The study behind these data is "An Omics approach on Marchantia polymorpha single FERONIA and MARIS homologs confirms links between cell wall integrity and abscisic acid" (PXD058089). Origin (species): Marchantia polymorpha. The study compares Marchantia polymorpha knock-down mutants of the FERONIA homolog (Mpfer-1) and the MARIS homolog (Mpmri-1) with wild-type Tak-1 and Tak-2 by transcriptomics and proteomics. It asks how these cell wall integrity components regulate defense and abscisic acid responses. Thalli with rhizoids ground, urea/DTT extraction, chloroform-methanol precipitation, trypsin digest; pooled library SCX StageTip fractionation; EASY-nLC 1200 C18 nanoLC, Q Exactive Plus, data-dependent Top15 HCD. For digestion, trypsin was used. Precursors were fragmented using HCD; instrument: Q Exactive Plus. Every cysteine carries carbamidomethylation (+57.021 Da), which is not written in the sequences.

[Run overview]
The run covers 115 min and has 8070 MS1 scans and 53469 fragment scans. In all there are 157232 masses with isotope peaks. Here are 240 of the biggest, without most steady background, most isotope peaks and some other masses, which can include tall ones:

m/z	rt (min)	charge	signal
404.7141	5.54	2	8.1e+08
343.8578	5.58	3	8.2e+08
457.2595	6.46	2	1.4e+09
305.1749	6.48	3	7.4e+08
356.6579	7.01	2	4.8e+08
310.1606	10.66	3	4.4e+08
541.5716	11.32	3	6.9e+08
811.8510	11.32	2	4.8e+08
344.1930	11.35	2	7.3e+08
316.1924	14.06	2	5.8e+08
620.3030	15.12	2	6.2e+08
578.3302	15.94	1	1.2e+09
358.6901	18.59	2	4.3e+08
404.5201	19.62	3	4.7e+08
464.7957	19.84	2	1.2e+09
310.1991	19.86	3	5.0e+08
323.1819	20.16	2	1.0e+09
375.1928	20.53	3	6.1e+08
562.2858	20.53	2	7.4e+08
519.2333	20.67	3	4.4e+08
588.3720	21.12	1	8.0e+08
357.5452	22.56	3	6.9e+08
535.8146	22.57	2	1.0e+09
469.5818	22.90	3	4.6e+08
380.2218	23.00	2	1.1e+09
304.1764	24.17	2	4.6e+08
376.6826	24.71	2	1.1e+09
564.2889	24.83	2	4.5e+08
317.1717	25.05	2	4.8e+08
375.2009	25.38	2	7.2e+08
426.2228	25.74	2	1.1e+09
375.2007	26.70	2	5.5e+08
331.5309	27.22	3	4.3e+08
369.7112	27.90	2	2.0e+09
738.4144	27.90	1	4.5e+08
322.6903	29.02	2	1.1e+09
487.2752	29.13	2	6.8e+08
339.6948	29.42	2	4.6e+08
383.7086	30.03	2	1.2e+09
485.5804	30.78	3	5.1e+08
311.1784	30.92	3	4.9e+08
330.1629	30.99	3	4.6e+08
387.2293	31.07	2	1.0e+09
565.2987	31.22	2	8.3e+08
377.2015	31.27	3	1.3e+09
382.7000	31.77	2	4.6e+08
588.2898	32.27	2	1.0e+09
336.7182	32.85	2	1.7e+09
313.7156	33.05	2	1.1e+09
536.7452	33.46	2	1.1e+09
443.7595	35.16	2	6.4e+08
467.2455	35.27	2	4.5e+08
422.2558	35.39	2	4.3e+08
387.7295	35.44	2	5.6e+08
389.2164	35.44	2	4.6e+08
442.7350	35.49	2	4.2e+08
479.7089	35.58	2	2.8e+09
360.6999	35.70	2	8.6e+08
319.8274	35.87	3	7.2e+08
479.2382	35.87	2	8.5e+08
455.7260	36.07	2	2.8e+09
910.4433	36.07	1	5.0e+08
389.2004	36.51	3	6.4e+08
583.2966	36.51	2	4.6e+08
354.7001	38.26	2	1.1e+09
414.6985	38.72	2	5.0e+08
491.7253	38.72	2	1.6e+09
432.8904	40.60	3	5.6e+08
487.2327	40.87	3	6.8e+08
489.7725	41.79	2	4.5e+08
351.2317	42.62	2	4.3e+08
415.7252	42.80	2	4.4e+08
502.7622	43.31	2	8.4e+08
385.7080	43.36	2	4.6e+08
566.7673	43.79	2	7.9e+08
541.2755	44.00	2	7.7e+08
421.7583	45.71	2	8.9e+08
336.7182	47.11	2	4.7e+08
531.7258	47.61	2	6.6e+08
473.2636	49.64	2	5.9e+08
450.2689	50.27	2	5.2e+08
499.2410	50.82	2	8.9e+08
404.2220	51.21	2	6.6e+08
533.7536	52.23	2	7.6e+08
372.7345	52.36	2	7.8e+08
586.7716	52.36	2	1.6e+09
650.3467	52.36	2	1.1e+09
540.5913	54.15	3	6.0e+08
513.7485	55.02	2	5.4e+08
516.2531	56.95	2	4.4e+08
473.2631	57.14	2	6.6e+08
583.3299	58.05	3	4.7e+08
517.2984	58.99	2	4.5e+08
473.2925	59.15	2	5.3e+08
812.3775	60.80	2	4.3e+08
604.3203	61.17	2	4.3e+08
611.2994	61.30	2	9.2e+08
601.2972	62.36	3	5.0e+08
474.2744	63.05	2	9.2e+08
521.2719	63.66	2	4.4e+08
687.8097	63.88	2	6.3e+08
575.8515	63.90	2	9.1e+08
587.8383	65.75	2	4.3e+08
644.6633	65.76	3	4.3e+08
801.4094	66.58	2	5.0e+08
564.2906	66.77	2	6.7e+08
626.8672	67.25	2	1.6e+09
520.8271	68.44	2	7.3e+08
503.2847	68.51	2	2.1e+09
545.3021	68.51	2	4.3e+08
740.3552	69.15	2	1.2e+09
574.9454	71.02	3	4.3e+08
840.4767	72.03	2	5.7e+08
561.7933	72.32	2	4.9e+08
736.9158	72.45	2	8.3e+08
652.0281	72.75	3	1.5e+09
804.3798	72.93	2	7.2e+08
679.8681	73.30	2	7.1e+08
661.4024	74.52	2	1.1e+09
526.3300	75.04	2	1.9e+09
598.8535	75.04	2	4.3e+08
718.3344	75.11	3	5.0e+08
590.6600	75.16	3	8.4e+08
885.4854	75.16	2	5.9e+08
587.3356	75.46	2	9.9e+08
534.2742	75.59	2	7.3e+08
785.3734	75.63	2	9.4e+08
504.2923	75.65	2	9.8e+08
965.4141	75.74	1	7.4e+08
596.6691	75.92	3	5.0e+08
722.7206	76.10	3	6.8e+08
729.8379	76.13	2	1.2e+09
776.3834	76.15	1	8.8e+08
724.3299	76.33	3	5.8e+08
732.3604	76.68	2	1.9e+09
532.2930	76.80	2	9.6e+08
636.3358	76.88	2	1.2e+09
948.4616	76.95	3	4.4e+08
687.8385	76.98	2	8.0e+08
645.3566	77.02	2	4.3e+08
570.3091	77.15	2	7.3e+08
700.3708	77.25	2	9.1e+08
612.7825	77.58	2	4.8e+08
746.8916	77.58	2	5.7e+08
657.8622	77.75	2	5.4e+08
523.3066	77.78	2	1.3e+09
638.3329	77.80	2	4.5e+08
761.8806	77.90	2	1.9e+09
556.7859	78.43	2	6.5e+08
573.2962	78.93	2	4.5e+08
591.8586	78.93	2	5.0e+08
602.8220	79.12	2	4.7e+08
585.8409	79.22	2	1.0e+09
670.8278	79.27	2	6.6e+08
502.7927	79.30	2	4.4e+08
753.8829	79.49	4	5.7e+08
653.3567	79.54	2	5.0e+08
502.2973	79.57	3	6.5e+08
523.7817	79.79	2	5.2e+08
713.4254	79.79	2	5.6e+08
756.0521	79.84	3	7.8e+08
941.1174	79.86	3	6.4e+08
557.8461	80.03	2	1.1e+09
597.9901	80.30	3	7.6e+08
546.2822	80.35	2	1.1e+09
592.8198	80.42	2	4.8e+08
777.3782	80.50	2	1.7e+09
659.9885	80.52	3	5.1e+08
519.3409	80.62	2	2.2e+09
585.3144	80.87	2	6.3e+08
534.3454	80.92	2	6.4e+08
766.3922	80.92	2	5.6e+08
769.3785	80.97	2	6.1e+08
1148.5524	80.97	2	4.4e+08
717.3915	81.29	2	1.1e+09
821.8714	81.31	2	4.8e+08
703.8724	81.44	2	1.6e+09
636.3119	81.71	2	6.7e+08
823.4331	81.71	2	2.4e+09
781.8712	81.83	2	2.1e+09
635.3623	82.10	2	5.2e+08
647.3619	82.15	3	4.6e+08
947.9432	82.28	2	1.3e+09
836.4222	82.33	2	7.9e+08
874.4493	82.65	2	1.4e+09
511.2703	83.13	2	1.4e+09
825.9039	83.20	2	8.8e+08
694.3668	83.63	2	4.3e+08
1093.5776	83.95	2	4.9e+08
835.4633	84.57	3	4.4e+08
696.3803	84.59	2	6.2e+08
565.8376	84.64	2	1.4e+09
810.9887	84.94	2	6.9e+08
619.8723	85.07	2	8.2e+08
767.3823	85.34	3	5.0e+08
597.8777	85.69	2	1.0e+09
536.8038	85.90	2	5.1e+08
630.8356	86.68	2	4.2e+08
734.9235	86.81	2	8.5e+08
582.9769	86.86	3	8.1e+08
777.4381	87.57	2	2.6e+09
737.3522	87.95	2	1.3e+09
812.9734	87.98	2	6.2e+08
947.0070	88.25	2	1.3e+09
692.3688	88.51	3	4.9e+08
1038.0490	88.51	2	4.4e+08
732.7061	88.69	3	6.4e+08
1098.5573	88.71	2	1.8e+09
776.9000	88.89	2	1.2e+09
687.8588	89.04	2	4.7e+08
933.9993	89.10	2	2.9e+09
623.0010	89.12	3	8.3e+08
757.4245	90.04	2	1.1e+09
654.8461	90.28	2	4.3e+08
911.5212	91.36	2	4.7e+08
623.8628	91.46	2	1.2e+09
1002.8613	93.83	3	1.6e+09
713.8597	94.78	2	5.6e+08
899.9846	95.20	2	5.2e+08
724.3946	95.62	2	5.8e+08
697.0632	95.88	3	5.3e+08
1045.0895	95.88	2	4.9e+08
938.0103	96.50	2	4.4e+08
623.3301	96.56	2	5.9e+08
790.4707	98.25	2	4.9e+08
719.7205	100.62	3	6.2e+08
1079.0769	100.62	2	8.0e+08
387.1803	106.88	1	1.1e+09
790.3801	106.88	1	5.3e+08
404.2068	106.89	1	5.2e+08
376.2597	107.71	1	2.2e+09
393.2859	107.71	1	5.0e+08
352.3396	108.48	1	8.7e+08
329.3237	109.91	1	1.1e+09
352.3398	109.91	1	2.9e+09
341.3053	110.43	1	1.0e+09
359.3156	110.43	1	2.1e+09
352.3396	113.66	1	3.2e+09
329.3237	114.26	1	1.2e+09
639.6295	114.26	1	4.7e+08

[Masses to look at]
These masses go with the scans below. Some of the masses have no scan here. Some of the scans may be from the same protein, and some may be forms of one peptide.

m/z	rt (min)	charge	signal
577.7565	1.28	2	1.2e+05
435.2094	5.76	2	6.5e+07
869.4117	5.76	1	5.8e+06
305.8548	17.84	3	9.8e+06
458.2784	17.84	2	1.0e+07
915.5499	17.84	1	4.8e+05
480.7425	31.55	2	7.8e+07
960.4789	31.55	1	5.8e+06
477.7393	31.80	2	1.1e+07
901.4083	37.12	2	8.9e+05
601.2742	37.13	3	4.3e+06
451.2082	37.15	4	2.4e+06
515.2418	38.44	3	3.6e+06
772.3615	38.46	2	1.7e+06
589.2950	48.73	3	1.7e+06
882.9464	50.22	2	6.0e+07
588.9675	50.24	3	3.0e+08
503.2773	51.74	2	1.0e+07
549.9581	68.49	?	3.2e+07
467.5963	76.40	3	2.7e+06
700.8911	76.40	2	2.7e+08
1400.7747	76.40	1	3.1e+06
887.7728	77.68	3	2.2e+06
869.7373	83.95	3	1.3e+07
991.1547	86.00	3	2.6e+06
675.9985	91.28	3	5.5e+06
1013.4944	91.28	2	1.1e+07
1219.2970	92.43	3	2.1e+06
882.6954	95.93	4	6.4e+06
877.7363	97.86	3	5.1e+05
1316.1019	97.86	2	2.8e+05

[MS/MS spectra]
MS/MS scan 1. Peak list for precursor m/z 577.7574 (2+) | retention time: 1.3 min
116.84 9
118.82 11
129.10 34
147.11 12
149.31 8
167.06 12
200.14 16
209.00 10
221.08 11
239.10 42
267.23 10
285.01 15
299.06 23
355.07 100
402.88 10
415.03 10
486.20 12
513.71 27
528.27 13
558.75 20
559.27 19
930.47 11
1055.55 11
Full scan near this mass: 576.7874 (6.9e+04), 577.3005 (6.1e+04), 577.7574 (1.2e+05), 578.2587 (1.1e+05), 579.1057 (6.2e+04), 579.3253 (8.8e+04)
Match: no peptide assigned

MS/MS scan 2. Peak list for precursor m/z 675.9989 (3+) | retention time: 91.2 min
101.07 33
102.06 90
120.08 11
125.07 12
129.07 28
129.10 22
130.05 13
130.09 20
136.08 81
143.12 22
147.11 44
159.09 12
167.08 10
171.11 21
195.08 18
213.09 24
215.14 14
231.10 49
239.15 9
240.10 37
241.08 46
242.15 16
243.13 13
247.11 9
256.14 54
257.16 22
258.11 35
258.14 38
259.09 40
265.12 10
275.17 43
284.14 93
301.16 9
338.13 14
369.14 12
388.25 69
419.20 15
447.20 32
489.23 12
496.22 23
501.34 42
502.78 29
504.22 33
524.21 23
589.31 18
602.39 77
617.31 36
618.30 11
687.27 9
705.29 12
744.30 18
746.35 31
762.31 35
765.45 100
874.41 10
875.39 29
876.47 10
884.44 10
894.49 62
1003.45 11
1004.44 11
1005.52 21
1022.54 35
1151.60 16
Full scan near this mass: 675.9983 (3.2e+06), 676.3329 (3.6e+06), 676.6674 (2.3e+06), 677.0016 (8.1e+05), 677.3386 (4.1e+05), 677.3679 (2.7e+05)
Match: EEPWYGLEQEYTLLQK [weak, 50%]; alternatively EEPWYGIEQEYTLLQK [weak, 50%]
The sequence fits with Ile and with Leu.
Interpreted peaks, taking the likeliest candidate:
- imm. Q, 101.07
- a1, 102.06
- y1-H2O, 129.10
- y1-NH3, 130.09
- imm. Y, 136.08
- internal GL-CO, 143.12
- y1, 147.11
- imm. W, 159.09
- internal GL, 171.11
- internal TL, 215.14
- a2, 231.10
- internal EQ-H2O, 240.10
- b2-H2O, 241.08
- internal LQ, 242.15
- internal LE, 243.13
- internal YT-H2O, 247.11
- internal PW-CO, 256.14
- y2-H2O, 257.16
- internal EQ, 258.11
- y2-NH3, 258.14
- b2, 259.09
- internal YT, 265.12
- y2, 275.17
- internal PW, 284.14
- b3-H2O, 338.13
- y3, 388.25
- internal PWY, 447.20
- y4, 501.34
- y8-H2O 2+, 502.78
- internal PWYG, 504.22
- b4-H2O, 524.21
- y5, 602.39
- internal PWYGL, 617.31
- b5-H2O, 687.27
- b5, 705.29
- b6-H2O, 744.30
- internal PWYGLE, 746.35
- b6, 762.31
- y6, 765.45
- b7, 875.39
- y7-H2O, 876.47
- y14 2+, 884.44
- y7, 894.49
- b8, 1004.44
- y8-NH3, 1005.52
- y8, 1022.54
- y9, 1151.60

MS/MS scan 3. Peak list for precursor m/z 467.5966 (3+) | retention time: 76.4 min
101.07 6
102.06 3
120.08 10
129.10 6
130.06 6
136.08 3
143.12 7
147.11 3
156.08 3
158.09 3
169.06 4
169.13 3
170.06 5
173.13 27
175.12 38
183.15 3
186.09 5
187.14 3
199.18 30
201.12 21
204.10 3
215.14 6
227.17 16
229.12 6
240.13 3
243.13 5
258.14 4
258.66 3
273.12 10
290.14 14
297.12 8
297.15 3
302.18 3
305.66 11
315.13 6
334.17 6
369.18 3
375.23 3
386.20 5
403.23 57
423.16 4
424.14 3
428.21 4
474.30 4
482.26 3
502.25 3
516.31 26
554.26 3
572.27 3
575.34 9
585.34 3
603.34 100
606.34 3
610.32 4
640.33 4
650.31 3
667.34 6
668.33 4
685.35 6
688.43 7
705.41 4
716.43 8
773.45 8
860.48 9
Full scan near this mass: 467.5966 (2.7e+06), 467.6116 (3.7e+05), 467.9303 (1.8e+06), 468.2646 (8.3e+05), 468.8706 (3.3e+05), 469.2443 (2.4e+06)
Match: LLEGQSGISLIDR [very strong, 99%]
Interpreted peaks:
- imm. Q, 101.07
- imm. E, 102.06
- y1-NH3, 158.09
- internal IS-CO, 173.13
- y1, 175.12
- internal GQ, 186.09
- a2, 199.18
- internal IS, 201.12
- internal LE-CO, 215.14
- b2, 227.17
- internal ID, 229.12
- internal SGI-H2O, 240.13
- internal LE, 243.13
- internal SGI, 258.14
- y4 2+, 258.66
- y2-NH3, 273.12
- y2, 290.14
- internal EGQ-H2O, 297.12
- y5 2+, 302.18
- internal EGQ, 315.13
- y3-NH3, 386.20
- y3, 403.23
- internal LEGQ, 428.21
- y4, 516.31
- y5-H2O, 585.34
- y5, 603.34
- b6-H2O, 610.32
- b7-H2O, 667.34
- b7-NH3, 668.33
- b7, 685.35
- y6, 716.43
- y7, 773.45
- y8, 860.48

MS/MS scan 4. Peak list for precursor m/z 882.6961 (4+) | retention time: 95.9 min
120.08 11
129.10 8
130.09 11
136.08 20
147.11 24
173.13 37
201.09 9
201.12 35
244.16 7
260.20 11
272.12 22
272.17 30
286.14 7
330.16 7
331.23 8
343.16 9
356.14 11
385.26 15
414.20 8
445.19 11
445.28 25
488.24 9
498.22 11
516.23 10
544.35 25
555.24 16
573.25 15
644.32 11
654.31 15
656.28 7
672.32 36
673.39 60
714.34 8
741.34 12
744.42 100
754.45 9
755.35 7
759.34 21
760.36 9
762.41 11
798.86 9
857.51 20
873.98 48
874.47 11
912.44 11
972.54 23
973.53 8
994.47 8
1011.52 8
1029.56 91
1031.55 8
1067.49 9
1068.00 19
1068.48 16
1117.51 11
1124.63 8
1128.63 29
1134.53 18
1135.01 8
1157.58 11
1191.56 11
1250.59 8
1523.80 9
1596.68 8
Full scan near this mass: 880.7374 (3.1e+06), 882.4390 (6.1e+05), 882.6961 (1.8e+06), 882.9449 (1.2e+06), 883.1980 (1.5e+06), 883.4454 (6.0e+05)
Match: SLEDAGVSPEEVNYINAHATSTIVGDLAEVNALK with an M+1 precursor [strong, 95%]
Interpreted peaks:
- y1-H2O, 129.10
- y1-NH3, 130.09
- imm. Y, 136.08
- y1, 147.11
- a2, 173.13
- internal AE, 201.09
- b2, 201.12
- y2, 260.20
- internal VGD, 272.12
- internal GDL, 286.14
- b3, 330.16
- y3, 331.23
- internal EVN, 343.16
- internal PEE, 356.14
- internal AEVN, 414.20
- b4, 445.19
- y4, 445.28
- a5, 488.24
- b5-H2O, 498.22
- b5, 516.23
- y5, 544.35
- b6-H2O, 555.24
- b6, 573.25
- a7, 644.32
- b7-H2O, 654.31
- b7, 672.32
- y6, 673.39
- b8-H2O, 741.34
- y7, 744.42
- b8, 759.34
- y8, 857.51
- y9, 972.54
- y10, 1029.56
- y11, 1128.63
- b22-H2O 2+, 1134.53
- b22-NH3 2+, 1135.01
- b23-NH3 2+, 1191.56

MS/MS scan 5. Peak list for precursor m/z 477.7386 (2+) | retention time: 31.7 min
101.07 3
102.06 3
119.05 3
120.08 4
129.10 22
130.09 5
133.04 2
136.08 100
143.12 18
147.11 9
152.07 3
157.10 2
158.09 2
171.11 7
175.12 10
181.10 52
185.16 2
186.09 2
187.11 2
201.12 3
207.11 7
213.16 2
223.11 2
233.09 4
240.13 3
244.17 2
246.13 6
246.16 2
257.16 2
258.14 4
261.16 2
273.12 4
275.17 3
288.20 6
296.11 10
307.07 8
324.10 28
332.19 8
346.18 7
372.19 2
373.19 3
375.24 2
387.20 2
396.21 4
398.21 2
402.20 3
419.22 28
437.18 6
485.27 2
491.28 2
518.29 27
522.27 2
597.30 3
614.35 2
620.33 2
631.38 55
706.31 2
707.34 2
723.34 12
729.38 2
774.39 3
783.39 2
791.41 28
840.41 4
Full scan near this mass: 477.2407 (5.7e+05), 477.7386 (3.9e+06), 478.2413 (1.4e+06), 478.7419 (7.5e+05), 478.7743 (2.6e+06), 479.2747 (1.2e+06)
Match: YCLVSGQK [very strong, 99%]
Interpreted peaks:
- imm. Q, 101.07
- y1-H2O, 129.10
- y1-NH3, 130.09
- imm. C(cam), 133.04
- imm. Y, 136.08
- y1, 147.11
- internal GQ-CO, 158.09
- internal LV-CO, 185.16
- internal GQ, 186.09
- internal VS, 187.11
- internal LV, 213.16
- y2-H2O, 257.16
- y2-NH3, 258.14
- internal SGQ, 273.12
- y2, 275.17
- a2, 296.11
- b2, 324.10
- y3, 332.19
- internal VSGQ, 372.19
- internal CLV, 373.19
- y7-H2O 2+, 387.20
- y7 2+, 396.21
- y4-NH3, 402.20
- y4, 419.22
- b3, 437.18
- y5, 518.29
- y6-NH3, 614.35
- y6, 631.38
- y7-NH3, 774.39
- y7, 791.41

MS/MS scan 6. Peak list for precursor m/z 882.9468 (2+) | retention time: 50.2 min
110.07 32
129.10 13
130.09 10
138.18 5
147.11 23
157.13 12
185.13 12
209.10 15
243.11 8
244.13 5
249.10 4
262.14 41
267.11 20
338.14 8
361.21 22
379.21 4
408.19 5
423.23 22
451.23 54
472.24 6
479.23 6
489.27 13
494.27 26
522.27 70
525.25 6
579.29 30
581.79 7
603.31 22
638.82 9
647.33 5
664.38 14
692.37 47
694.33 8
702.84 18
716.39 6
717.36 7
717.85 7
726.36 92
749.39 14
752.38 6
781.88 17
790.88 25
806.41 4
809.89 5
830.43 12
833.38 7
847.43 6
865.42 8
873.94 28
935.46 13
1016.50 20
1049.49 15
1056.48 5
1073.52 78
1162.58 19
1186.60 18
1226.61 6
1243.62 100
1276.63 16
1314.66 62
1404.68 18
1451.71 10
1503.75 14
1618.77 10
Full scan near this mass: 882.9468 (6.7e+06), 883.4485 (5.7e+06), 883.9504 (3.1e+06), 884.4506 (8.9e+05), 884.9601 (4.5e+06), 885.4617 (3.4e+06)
Match: ALEHAGLGGENLNQVDK [very strong, 99%]
Interpreted peaks:
- imm. H, 110.07
- y1-H2O, 129.10
- y1-NH3, 130.09
- y1, 147.11
- a2, 157.13
- b2, 185.13
- internal HA, 209.10
- internal NQ, 243.11
- y2-H2O, 244.13
- internal EH-H2O, 249.10
- y2, 262.14
- internal EH, 267.11
- internal EHA, 338.14
- y3, 361.21
- internal HAGL, 379.21
- a4, 423.23
- b4, 451.23
- y4-NH3, 472.24
- y4, 489.27
- a5, 494.27
- b5, 522.27
- b11 2+, 525.25
- b6, 579.29
- b12 2+, 581.79
- y5, 603.31
- b13 2+, 638.82
- a7, 664.38
- b7, 692.37
- b14-NH3 2+, 694.33
- b14 2+, 702.84
- y6, 716.39
- y14-H2O 2+, 717.36
- y14-NH3 2+, 717.85
- y14 2+, 726.36
- b8, 749.39
- b15 2+, 752.38
- y15-H2O 2+, 781.88
- y15 2+, 790.88
- b9, 806.41
- b16 2+, 809.89
- y7, 830.43
- precursor-H2O 2+, 873.94
- b10, 935.46
- y9, 1016.50
- b11, 1049.49
- y10, 1073.52
- b12, 1162.58
- y11, 1186.60
- y12-NH3, 1226.61
- y12, 1243.62
- b13, 1276.63
- y13, 1314.66
- b14, 1404.68
- y14, 1451.71
- b15, 1503.75
- b16, 1618.77

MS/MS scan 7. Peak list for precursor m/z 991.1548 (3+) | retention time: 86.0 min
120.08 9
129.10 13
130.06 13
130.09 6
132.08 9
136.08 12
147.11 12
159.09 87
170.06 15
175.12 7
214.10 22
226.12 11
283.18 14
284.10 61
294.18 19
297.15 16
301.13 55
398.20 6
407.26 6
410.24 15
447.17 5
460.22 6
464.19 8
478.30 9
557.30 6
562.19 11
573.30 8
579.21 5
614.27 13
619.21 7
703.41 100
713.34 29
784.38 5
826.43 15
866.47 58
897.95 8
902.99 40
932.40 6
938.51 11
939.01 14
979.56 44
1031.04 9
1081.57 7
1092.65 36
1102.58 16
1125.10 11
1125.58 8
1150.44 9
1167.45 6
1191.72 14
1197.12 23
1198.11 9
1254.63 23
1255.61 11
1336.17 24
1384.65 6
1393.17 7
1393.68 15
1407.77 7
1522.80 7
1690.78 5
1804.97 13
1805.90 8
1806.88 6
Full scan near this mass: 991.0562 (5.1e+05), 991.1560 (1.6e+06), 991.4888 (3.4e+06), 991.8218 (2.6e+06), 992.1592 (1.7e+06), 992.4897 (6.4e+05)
Match: WNYDGSSTGQAPGKDSEVILYPQAIFK [very strong, 99%]
Interpreted peaks:
- imm. F, 120.08
- y1-H2O, 129.10
- y1-NH3, 130.09
- imm. Y, 136.08
- y1, 147.11
- imm. W, 159.09
- internal PQ, 226.12
- internal PGK, 283.18
- b2-NH3, 284.10
- y2, 294.18
- internal QAP, 297.15
- b2, 301.13
- internal PGKD, 398.20
- y3, 407.26
- internal PQAI, 410.24
- b3-NH3, 447.17
- internal YPQA, 460.22
- b3, 464.19
- y4, 478.30
- internal PQAIF, 557.30
- b4-NH3, 562.19
- b4, 579.21
- internal PGKDSE, 614.27
- b5-NH3, 619.21
- y6, 703.41
- y7, 866.47
- y16 2+, 902.99
- y17 2+, 938.51
- y17 2+ M+1, 939.01
- y8, 979.56
- y19 2+, 1031.04
- y20 2+, 1081.57
- y9, 1092.65
- y21 2+, 1125.10
- b11-NH3, 1150.44
- b11, 1167.45
- y10, 1191.72
- y23 2+, 1197.12
- y24 2+, 1254.63
- y25 2+, 1336.17
- y26-NH3 2+, 1384.65
- y26 2+, 1393.17
- y26 2+ M+1, 1393.68
- y12, 1407.77
- y13, 1522.80
- y16, 1804.97

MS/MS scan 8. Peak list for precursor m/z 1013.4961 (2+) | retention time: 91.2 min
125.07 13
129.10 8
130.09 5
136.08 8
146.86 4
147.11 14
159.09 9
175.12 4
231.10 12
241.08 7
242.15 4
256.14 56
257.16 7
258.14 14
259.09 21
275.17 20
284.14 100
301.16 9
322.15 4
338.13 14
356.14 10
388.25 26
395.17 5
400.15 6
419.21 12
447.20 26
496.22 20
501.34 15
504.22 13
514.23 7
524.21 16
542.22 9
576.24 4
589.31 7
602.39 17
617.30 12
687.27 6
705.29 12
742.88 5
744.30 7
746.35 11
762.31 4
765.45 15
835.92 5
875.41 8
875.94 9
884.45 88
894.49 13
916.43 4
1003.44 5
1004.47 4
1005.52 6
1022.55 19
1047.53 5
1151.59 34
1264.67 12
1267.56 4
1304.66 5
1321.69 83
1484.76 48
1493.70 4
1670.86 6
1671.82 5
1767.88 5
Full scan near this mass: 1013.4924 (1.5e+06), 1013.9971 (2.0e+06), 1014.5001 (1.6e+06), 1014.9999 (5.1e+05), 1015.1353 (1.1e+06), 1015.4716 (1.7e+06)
Match: EEPWYGLEQEYTLLQK [weak, 50%]; alternatively EEPWYGIEQEYTLLQK [weak, 50%]
The sequence fits with Ile and with Leu.
Interpreted peaks, taking the likeliest candidate:
- y1-H2O, 129.10
- y1-NH3, 130.09
- imm. Y, 136.08
- y1, 147.11
- imm. W, 159.09
- a2, 231.10
- b2-H2O, 241.08
- internal LQ, 242.15
- internal PW-CO, 256.14
- y2-H2O, 257.16
- y2-NH3, 258.14
- b2, 259.09
- y2, 275.17
- internal PW, 284.14
- b3-H2O, 338.13
- b3, 356.14
- y3, 388.25
- internal PWY, 447.20
- y4, 501.34
- internal PWYG, 504.22
- a4, 514.23
- b4-H2O, 524.21
- b4, 542.22
- internal EPWY, 576.24
- y5, 602.39
- internal PWYGL, 617.30
- b5-H2O, 687.27
- b5, 705.29
- y12 2+, 742.88
- b6-H2O, 744.30
- internal PWYGLE, 746.35
- b6, 762.31
- y6, 765.45
- y13 2+, 835.92
- y14-NH3 2+, 875.94
- y14 2+, 884.45
- y7, 894.49
- y8-NH3, 1005.52
- y8, 1022.55
- y9, 1151.59
- y10, 1264.67
- y11-NH3, 1304.66
- y11, 1321.69
- y12, 1484.76
- y14, 1767.88

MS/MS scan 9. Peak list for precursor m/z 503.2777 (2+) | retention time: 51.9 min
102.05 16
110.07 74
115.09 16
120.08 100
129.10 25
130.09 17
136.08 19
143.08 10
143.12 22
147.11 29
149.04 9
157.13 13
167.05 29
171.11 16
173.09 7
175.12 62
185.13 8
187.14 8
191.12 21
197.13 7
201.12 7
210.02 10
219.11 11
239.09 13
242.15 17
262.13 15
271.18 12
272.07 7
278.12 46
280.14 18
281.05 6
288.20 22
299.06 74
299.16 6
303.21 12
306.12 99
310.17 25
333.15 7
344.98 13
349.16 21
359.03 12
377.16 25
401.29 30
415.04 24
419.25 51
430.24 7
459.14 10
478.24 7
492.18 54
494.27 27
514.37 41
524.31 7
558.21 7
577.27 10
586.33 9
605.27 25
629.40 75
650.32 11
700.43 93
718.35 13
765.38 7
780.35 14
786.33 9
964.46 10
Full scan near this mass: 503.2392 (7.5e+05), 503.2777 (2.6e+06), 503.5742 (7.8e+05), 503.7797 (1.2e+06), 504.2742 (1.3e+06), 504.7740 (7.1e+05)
Match: [-17.0265]-QGHADIILR [very strong, 99%]
Interpreted peaks:
- imm. H, 110.07
- y1, 175.12
- y2-NH3, 271.18
- a3, 278.12
- y2, 288.20
- b3, 306.12
- a4, 349.16
- b4, 377.16
- y3, 401.29
- y7 2+, 419.25
- b5, 492.18
- precursor-H2O 2+, 494.27
- y4, 514.37
- a6, 577.27
- b6, 605.27
- y5, 629.40
- y6, 700.43
- b7, 718.35

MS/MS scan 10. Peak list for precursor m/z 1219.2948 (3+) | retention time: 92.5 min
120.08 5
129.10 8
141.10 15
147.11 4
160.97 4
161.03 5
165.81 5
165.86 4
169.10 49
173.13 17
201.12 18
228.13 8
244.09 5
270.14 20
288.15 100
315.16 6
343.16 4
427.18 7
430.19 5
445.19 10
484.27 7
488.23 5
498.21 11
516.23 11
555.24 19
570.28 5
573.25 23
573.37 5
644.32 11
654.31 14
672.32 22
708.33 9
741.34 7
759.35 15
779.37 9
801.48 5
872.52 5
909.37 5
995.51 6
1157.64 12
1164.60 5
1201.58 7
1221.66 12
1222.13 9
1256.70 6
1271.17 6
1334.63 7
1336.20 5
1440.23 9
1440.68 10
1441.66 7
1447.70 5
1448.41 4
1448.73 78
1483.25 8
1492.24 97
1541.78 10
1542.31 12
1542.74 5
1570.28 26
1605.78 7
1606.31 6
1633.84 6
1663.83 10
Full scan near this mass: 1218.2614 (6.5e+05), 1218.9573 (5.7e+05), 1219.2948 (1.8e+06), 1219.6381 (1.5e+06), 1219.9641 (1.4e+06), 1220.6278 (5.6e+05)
Match: SLEDAGVSPEEVNYINAHATSTIVGDLAEVNALKK with an M+1 precursor [strong, 90%]
Interpreted peaks:
- y1-H2O, 129.10
- y1, 147.11
- a2, 173.13
- b2, 201.12
- internal IN, 228.13
- internal DAG, 244.09
- internal AGVS, 315.16
- internal EVN, 343.16
- b4-H2O, 427.18
- b4, 445.19
- a5, 488.23
- b5-H2O, 498.21
- b5, 516.23
- b6-H2O, 555.24
- b6, 573.25
- y5, 573.37
- a7, 644.32
- b7-H2O, 654.31
- b7, 672.32
- b8-H2O, 741.34
- b8, 759.35
- y7, 801.48
- y8, 872.52
- y11, 1157.64
- y23 2+, 1221.66
- y12, 1256.70
- y24 2+, 1271.17
- y27-NH3 2+, 1440.23
- y27 2+, 1448.73
- y28-H2O 2+, 1483.25
- y28 2+, 1492.24
- y29 2+, 1541.78
- y30 2+, 1570.28

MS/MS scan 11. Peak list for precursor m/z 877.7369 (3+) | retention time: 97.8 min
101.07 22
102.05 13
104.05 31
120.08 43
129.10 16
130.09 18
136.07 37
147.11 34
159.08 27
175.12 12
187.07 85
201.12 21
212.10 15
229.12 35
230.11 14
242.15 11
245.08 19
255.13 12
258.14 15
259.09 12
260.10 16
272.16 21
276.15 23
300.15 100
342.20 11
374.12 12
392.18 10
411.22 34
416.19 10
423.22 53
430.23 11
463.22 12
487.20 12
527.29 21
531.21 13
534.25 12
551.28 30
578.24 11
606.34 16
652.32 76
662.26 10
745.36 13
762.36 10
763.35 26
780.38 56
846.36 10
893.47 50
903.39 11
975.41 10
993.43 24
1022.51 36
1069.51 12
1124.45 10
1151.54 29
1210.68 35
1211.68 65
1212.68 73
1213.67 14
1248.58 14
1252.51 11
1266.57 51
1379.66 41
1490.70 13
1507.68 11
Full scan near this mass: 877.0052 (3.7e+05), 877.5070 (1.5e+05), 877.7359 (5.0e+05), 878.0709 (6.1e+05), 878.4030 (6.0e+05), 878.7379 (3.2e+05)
Match: DALYDGPNFMQLDEELQTQFEK [very strong, 99%]
Interpreted peaks:
- imm. Q, 101.07
- imm. E, 102.05
- imm. M, 104.05
- imm. F, 120.08
- y1-H2O, 129.10
- y1-NH3, 130.09
- imm. Y, 136.07
- y1, 147.11
- a2, 159.08
- b2, 187.07
- internal LD-CO, 201.12
- internal PN, 212.10
- internal LD, 229.12
- internal QL, 242.15
- internal DE, 245.08
- y2-H2O, 258.14
- internal EE, 259.09
- internal MQ, 260.10
- a3, 272.16
- y2, 276.15
- b3, 300.15
- internal DEE, 374.12
- internal LYD, 392.18
- internal GPNF, 416.19
- y3, 423.22
- b4, 463.22
- internal LDEE, 487.20
- y4-NH3, 534.25
- y4, 551.28
- b5, 578.24
- y5, 652.32
- y12-H2O 2+, 745.36
- y6-NH3, 763.35
- y6, 780.38
- b8, 846.36
- y7, 893.47
- b9-H2O, 975.41
- b9, 993.43
- y8, 1022.51
- y9, 1151.54
- y10, 1266.57
- y11, 1379.66
- y12-NH3, 1490.70

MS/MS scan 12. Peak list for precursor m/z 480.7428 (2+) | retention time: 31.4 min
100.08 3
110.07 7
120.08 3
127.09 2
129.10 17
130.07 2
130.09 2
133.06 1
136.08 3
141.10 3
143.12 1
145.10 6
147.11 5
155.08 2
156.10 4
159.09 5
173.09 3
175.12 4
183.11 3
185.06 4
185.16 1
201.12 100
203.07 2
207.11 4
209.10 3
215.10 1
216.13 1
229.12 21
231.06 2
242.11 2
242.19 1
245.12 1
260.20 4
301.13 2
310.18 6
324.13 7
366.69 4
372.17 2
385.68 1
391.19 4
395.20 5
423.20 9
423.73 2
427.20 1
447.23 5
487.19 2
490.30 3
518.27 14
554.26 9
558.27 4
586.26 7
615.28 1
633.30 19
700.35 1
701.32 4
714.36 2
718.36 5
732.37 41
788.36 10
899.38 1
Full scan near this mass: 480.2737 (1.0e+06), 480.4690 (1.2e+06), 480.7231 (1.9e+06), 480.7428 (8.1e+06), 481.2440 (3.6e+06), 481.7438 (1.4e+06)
Match: DIVDAHYK [very strong, 99%]
Interpreted peaks:
- imm. H, 110.07
- y1-H2O, 129.10
- y1-NH3, 130.09
- imm. Y, 136.08
- y1, 147.11
- a2, 201.12
- internal AH, 209.10
- internal VD, 215.10
- b2, 229.12
- internal HY, 301.13
- y2, 310.18
- internal DAH, 324.13
- y6 2+, 366.69
- internal AHY, 372.17
- internal VDAH, 423.20
- y3, 447.23
- internal DAHY, 487.19
- y4, 518.27
- y5-H2O, 615.28
- y5, 633.30
- y6-H2O, 714.36
- y6, 732.37

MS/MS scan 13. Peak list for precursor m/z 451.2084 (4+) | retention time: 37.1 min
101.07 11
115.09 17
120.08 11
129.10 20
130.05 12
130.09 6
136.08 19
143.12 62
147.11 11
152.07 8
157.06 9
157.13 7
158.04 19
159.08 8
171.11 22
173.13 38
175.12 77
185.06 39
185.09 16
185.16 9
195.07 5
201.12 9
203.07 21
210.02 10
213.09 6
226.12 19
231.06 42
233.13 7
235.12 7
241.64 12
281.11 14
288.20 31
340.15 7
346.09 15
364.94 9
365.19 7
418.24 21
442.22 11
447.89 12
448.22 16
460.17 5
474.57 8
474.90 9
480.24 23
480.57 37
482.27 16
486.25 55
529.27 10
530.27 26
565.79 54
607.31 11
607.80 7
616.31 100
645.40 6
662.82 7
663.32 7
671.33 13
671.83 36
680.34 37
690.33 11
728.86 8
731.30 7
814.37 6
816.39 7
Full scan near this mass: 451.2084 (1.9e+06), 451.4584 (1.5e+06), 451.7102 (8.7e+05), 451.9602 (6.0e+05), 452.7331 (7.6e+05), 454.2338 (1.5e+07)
Match: N[+0.9840]DDPQTASRPWDKDR [strong, 95%]
Interpreted peaks:
- imm. Q, 101.07
- internal AS, 159.08
- y1, 175.12
- internal DP-CO, 185.09
- a2, 203.07
- internal DP, 213.09
- internal PQ, 226.12
- b2, 231.06
- b3, 346.09
- y12 4+, 364.94
- y12 4+ M+1, 365.19
- y3, 418.24
- y12 3+, 486.25
- y8 2+, 530.27
- y9 2+, 565.79
- y10-H2O 2+, 607.31
- y10-NH3 2+, 607.80
- y10 2+, 616.31
- y11-H2O 2+, 671.33
- y11-NH3 2+, 671.83
- y11 2+, 680.34
- y12 2+, 728.86
- y6, 816.39

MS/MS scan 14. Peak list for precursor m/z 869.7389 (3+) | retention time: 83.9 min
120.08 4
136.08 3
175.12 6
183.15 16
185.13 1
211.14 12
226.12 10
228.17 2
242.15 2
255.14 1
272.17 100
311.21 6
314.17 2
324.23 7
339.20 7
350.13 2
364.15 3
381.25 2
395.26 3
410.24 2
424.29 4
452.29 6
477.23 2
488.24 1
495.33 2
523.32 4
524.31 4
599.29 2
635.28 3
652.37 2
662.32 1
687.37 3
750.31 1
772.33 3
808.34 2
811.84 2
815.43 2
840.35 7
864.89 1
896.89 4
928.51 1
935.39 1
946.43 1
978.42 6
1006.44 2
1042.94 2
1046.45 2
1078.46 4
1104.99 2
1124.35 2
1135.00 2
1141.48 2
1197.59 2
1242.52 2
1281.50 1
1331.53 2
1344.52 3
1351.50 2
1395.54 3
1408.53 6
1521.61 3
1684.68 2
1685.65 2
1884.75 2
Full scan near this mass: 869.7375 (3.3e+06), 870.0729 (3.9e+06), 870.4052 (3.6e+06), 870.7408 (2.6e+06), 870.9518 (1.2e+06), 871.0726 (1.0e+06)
Match: GAPILAEYLGGAVNCDAYHM[+15.9949]TDPR [very strong, 99%]
Interpreted peaks:
- imm. Y, 136.08
- y1, 175.12
- internal PI-CO, 183.15
- internal LA, 185.13
- internal PI, 211.14
- b3, 226.12
- y2-NH3, 255.14
- y2, 272.17
- a4, 311.21
- internal LAE, 314.17
- internal PIL, 324.23
- b4, 339.20
- internal DAY, 350.13
- internal AEY, 364.15
- internal APIL, 395.26
- a5, 424.29
- b5, 452.29
- internal LAEY, 477.23
- y4, 488.24
- a6, 495.33
- b6, 523.32
- internal PILAE, 524.31
- y5, 635.28
- b7, 652.37
- internal PILAEY, 687.37
- y6, 772.33
- y15-CH4SO 2+, 808.34
- y14 2+, 811.84
- b8, 815.43
- y15 2+, 840.35
- y16-CH4SO 2+, 864.89
- y16 2+, 896.89
- b9, 928.51
- y7, 935.39
- y17 2+, 978.42
- y8, 1006.44
- y18 2+, 1042.94
- y19-CH4SO 2+, 1046.45
- y19 2+, 1078.46
- y20 2+, 1135.00
- y10, 1281.50
- y11, 1395.54

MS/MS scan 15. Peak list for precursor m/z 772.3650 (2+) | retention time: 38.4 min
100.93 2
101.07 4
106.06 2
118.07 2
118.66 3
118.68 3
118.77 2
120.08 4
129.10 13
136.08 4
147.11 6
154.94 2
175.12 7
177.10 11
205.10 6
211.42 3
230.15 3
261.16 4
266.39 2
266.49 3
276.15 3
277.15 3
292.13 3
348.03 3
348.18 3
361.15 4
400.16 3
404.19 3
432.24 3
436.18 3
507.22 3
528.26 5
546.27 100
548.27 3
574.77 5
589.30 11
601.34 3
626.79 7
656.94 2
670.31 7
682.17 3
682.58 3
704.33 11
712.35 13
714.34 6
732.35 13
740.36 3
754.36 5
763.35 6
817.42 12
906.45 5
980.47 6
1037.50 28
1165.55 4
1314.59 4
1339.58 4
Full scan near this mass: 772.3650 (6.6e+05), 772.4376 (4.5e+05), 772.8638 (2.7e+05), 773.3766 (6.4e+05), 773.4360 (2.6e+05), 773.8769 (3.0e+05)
Match: GFSSQGYIDGKNDR [strong, 90%]
Interpreted peaks:
- imm. Q, 101.07
- imm. F, 120.08
- imm. Y, 136.08
- y1, 175.12
- a2, 177.10
- b2, 205.10
- b3, 292.13
- b4-H2O, 361.15
- y3, 404.19
- b5, 507.22
- y10-NH3 2+, 574.77
- y5, 589.30
- y11 2+, 626.79
- y12 2+, 670.31
- y6, 704.33
- precursor-H2O 2+, 763.35
- y7, 817.42
- y8, 980.47
- y9, 1037.50
- y10, 1165.55

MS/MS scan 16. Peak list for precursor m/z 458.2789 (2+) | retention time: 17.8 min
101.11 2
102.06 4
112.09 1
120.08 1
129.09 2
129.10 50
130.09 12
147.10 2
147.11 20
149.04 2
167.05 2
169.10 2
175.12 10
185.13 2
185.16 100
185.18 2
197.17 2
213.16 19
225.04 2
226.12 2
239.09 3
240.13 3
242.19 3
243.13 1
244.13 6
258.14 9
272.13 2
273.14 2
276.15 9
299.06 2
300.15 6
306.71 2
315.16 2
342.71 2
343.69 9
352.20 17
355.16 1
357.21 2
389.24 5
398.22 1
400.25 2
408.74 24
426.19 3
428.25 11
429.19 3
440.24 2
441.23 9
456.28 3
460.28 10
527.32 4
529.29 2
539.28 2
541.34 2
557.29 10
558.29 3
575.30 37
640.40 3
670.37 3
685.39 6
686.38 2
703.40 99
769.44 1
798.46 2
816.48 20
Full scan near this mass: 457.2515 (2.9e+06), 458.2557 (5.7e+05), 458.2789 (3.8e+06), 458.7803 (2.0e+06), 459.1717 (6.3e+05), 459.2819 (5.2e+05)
Match: VIKDAIEK [very strong, 99%]
Interpreted peaks:
- imm. K, 101.11
- imm. E, 102.06
- y1-H2O, 129.10
- y1-NH3, 130.09
- y1, 147.11
- internal AI, 185.13
- a2, 185.16
- b2, 213.16
- internal IK, 242.19
- internal IE, 243.13
- internal KD, 244.13
- y2-H2O, 258.14
- y2, 276.15
- internal DAI, 300.15
- internal KDA, 315.16
- y6-NH3 2+, 343.69
- y6 2+, 352.20
- internal IKD, 357.21
- y3, 389.24
- y7 2+, 408.74
- internal IKDA, 428.25
- internal DAIE, 429.19
- b4, 456.28
- y4, 460.28
- b5, 527.32
- y5-H2O, 557.29
- y5, 575.30
- b6, 640.40
- y6-H2O, 685.39
- y6, 703.40
- b7, 769.44
- y7-H2O, 798.46
- y7, 816.48

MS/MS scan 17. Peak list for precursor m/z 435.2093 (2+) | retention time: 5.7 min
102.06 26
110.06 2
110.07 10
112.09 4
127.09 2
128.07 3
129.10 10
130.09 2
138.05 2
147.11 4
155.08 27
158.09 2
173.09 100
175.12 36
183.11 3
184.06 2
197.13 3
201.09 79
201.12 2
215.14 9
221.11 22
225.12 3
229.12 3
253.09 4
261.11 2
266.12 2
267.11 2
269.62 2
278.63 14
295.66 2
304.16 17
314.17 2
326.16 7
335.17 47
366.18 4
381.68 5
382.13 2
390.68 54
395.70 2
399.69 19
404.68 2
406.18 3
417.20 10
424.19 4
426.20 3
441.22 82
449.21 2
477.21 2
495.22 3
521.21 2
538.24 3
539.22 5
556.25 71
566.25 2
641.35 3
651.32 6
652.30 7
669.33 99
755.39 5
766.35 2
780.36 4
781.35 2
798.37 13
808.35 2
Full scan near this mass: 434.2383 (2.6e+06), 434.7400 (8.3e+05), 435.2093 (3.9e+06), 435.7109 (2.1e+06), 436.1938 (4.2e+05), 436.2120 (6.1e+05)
Match: AELDHER [very strong, 99%]
Interpreted peaks:
- imm. E, 102.06
- imm. H, 110.07
- imm. R-NH3, 112.09
- y1-NH3, 158.09
- a2, 173.09
- y1, 175.12
- b2, 201.09
- internal LD-CO, 201.12
- internal LD, 229.12
- internal DH, 253.09
- internal HE, 267.11
- y4-H2O 2+, 269.62
- y4 2+, 278.63
- y2, 304.16
- b3, 314.17
- y5-H2O 2+, 326.16
- y5 2+, 335.17
- internal LDH, 366.18
- internal DHE, 382.13
- y6-H2O 2+, 390.68
- y6 2+, 399.69
- y3-NH3, 424.19
- y3, 441.22
- y4-H2O, 538.24
- y4-NH3, 539.22
- y4, 556.25
- b5, 566.25
- y5-H2O, 651.32
- y5-NH3, 652.30
- y5, 669.33
- y6-H2O, 780.36
- y6, 798.37

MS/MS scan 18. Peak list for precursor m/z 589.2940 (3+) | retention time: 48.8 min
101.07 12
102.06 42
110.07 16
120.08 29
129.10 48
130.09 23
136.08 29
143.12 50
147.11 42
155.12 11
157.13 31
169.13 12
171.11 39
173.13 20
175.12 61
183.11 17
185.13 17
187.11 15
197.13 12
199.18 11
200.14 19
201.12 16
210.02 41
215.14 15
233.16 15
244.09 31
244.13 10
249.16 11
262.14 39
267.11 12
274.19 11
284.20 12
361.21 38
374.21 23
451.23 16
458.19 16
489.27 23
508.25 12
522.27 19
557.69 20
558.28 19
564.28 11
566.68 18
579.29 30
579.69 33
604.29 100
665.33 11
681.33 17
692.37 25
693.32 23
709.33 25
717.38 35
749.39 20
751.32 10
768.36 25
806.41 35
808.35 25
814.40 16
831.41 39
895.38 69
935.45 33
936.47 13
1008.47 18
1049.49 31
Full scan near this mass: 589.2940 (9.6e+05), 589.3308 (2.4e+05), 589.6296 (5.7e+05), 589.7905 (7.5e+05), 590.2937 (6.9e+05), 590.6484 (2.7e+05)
Relative to scan 6, this peptide measures about 0.98 Da heavier. Recurring here: scan 6's b8, b9, b10, b11, y1, y2, y3 and y4. Moved by the same mass: that scan's y5 to 604.29, y6 to 717.38, y7 to 831.41.
Match: ALEHAGLGGENLN[+0.9840]QVDK [strong, 90%]; alternatively ALEHAGLGGENLNQ[+0.9840]VDK [very weak, 10%]
The doubt is over which residue is modified.
Interpreted peaks, taking the likeliest candidate:
- imm. Q, 101.07
- imm. E, 102.06
- imm. H, 110.07
- y1-H2O, 129.10
- y1-NH3, 130.09
- y1, 147.11
- a2, 157.13
- b2, 185.13
- internal GGE, 244.09
- y2-H2O, 244.13
- y2, 262.14
- y3, 361.21
- b4, 451.23
- y4, 489.27
- b5, 522.27
- b6, 579.29
- y5, 604.29
- b7, 692.37
- y6, 717.38
- b8, 749.39
- b9, 806.41
- y7-NH3, 814.40
- y7, 831.41
- b10, 935.45
- b11, 1049.49

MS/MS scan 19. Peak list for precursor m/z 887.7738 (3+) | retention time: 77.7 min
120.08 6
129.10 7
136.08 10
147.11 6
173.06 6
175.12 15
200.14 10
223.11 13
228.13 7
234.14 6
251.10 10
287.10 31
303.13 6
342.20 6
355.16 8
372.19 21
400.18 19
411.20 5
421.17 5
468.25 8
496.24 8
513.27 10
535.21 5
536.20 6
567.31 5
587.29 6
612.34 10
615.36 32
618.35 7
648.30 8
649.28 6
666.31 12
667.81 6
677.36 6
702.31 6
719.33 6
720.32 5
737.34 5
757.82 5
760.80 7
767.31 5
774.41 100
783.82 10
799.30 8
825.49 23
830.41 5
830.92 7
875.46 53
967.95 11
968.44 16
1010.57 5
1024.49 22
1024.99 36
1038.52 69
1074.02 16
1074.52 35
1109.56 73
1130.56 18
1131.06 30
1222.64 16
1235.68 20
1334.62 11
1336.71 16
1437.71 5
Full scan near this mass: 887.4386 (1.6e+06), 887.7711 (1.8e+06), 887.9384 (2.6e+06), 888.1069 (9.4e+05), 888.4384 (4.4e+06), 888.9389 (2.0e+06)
Match: GDNILVICDCYTPQGQPIPTNKR with an M+2 precursor [very strong, 99%]
Interpreted peaks:
- imm. Y, 136.08
- b2, 173.06
- y1, 175.12
- b3, 287.10
- a4, 372.19
- b4, 400.18
- internal PQGQ, 411.20
- b5-NH3, 496.24
- b5, 513.27
- b6, 612.34
- y5, 615.36
- y11 2+, 618.35
- y7, 825.49
- y14 2+, 830.41
- y16 2+, 967.95
- y16 2+ M+1, 968.44
- y9, 1010.57
- y17 2+, 1024.49
- y17 2+ M+1, 1024.99
- y18 2+, 1074.02
- y18 2+ M+1, 1074.52
- y19 2+, 1130.56
- y19 2+ M+1, 1131.06
- y11, 1235.68

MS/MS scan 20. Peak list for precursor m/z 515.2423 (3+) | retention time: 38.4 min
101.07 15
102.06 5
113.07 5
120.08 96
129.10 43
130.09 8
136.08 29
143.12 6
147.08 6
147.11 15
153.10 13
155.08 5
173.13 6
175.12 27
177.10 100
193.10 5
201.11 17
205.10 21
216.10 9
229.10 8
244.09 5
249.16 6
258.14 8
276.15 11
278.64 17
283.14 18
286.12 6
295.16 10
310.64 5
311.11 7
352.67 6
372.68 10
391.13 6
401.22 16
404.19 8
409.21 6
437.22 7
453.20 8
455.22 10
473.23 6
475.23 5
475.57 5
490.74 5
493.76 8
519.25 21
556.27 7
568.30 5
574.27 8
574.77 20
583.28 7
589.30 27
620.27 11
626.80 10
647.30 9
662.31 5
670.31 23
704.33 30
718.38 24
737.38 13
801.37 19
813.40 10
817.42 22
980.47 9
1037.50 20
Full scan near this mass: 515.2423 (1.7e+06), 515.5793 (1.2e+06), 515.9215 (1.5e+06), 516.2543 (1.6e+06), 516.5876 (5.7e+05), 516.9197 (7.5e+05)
Same neutral mass as scan 15, at another charge and at about the same time. Shared peaks include that scan's y3, y5, y6, y7, y8, y9, y11 2+ and y12 2+.
Match: GFSSQGYIDGKNDR [very strong, 99%]
Interpreted peaks:
- imm. Q, 101.07
- imm. F, 120.08
- imm. Y, 136.08
- y1, 175.12
- a2, 177.10
- b2, 205.10
- internal SQ, 216.10
- y5 2+, 295.16
- y6 2+, 352.67
- y3, 404.19
- y7 2+, 409.21
- y8 2+, 490.74
- y9 2+, 519.25
- y10-H2O 2+, 574.27
- y10-NH3 2+, 574.77
- y10 2+, 583.28
- y5, 589.30
- y11 2+, 626.80
- y12 2+, 670.31
- y6, 704.33
- y7, 817.42
- y8, 980.47
- y9, 1037.50

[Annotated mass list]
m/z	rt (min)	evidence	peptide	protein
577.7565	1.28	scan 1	no label	-
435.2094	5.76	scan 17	AELDHER	Mitochondrial glycoprotein (A0A176VZR4)
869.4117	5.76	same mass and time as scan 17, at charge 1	AELDHER	Mitochondrial glycoprotein (A0A176VZR4)
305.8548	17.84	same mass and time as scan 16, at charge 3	VIKDAIEK	Glutamine synthetase (A0A176VRD6)
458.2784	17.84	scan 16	VIKDAIEK	Glutamine synthetase (A0A176VRD6)
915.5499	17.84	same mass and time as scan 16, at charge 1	VIKDAIEK	Glutamine synthetase (A0A176VRD6)
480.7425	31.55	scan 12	DIVDAHYK	Glutamine synthetase (A0A176VRD6)
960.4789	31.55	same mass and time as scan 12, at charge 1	DIVDAHYK	Glutamine synthetase (A0A176VRD6)
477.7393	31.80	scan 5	YCLVSGQK	3-oxoacyl-[acyl-carrier-protein] synthase I, chloroplastic (A0A176WKY2)
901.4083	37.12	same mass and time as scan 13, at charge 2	N[+0.9840]DDPQTASRPWDKDR	3-oxoacyl-[acyl-carrier-protein] synthase I, chloroplastic (A0A176WKY2)
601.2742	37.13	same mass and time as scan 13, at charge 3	N[+0.9840]DDPQTASRPWDKDR	3-oxoacyl-[acyl-carrier-protein] synthase I, chloroplastic (A0A176WKY2)
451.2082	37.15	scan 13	N[+0.9840]DDPQTASRPWDKDR	3-oxoacyl-[acyl-carrier-protein] synthase I, chloroplastic (A0A176WKY2)
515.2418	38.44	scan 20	GFSSQGYIDGKNDR	3-oxoacyl-[acyl-carrier-protein] synthase I, chloroplastic (A0A176WKY2)
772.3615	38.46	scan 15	GFSSQGYIDGKNDR	3-oxoacyl-[acyl-carrier-protein] synthase I, chloroplastic (A0A176WKY2)
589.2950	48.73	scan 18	ALEHAGLGGENLN[+0.9840]QVDK (site uncertain)	3-oxoacyl-[acyl-carrier-protein] synthase I, chloroplastic (A0A176WKY2)
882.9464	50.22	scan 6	ALEHAGLGGENLNQVDK	3-oxoacyl-[acyl-carrier-protein] synthase I, chloroplastic (A0A176WKY2)
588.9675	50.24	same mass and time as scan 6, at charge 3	ALEHAGLGGENLNQVDK	3-oxoacyl-[acyl-carrier-protein] synthase I, chloroplastic (A0A176WKY2)
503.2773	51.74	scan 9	[-17.0265]-QGHADIILR	Mitochondrial glycoprotein (A0A176VZR4)
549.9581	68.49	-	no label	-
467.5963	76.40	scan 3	LLEGQSGISLIDR	3-oxoacyl-[acyl-carrier-protein] synthase I, chloroplastic (A0A176WKY2)
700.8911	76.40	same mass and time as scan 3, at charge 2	LLEGQSGISLIDR	3-oxoacyl-[acyl-carrier-protein] synthase I, chloroplastic (A0A176WKY2)
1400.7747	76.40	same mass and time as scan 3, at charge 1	LLEGQSGISLIDR	3-oxoacyl-[acyl-carrier-protein] synthase I, chloroplastic (A0A176WKY2)
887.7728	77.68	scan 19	GDNILVICDCYTPQGQPIPTNKR with an M+2 precursor	Glutamine synthetase (A0A176VRD6)
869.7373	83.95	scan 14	GAPILAEYLGGAVNCDAYHM[+15.9949]TDPR	3-oxoacyl-[acyl-carrier-protein] synthase I, chloroplastic (A0A176WKY2)
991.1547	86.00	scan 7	WNYDGSSTGQAPGKDSEVILYPQAIFK	Glutamine synthetase (A0A176VRD6)
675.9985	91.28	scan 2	EEPWYGLEQEYTLLQK (I or L uncertain)	Glutamine synthetase (A0A176VRD6)
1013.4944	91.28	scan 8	EEPWYGLEQEYTLLQK (I or L uncertain)	Glutamine synthetase (A0A176VRD6)
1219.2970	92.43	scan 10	SLEDAGVSPEEVNYINAHATSTIVGDLAEVNALKK with an M+1 precursor	3-oxoacyl-[acyl-carrier-protein] synthase I, chloroplastic (A0A176WKY2)
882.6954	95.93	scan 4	SLEDAGVSPEEVNYINAHATSTIVGDLAEVNALK with an M+1 precursor	3-oxoacyl-[acyl-carrier-protein] synthase I, chloroplastic (A0A176WKY2)
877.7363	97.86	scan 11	DALYDGPNFMQLDEELQTQFEK	Mitochondrial glycoprotein (A0A176VZR4)
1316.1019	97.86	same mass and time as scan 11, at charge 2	DALYDGPNFMQLDEELQTQFEK	Mitochondrial glycoprotein (A0A176VZR4)

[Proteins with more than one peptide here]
- Scans 2, 7, 8, 12, 16 and 19: 5 peptides of Glutamine synthetase (AXG93_961s1390, A0A176VRD6). These scans cover residues 67-93, 99-121, 136-151, 184-191 and 279-286 of its 380 residues.
- Scans 3, 4, 5, 6, 10, 13, 14, 15, 18 and 20: 8 peptides of 3-oxoacyl-[acyl-carrier-protein] synthase I, chloroplastic (AXG93_1200s1550, A0A176WKY2). These scans cover residues 92-104, 120-133, 141-165, 280-294, 318-341 and 354-388 of its 480 residues.
- Scans 9, 11 and 17: 3 peptides of Mitochondrial glycoprotein (AXG93_3040s1180, A0A176VZR4). These scans cover residues 79-85, 108-116 and 201-222 of its 262 residues.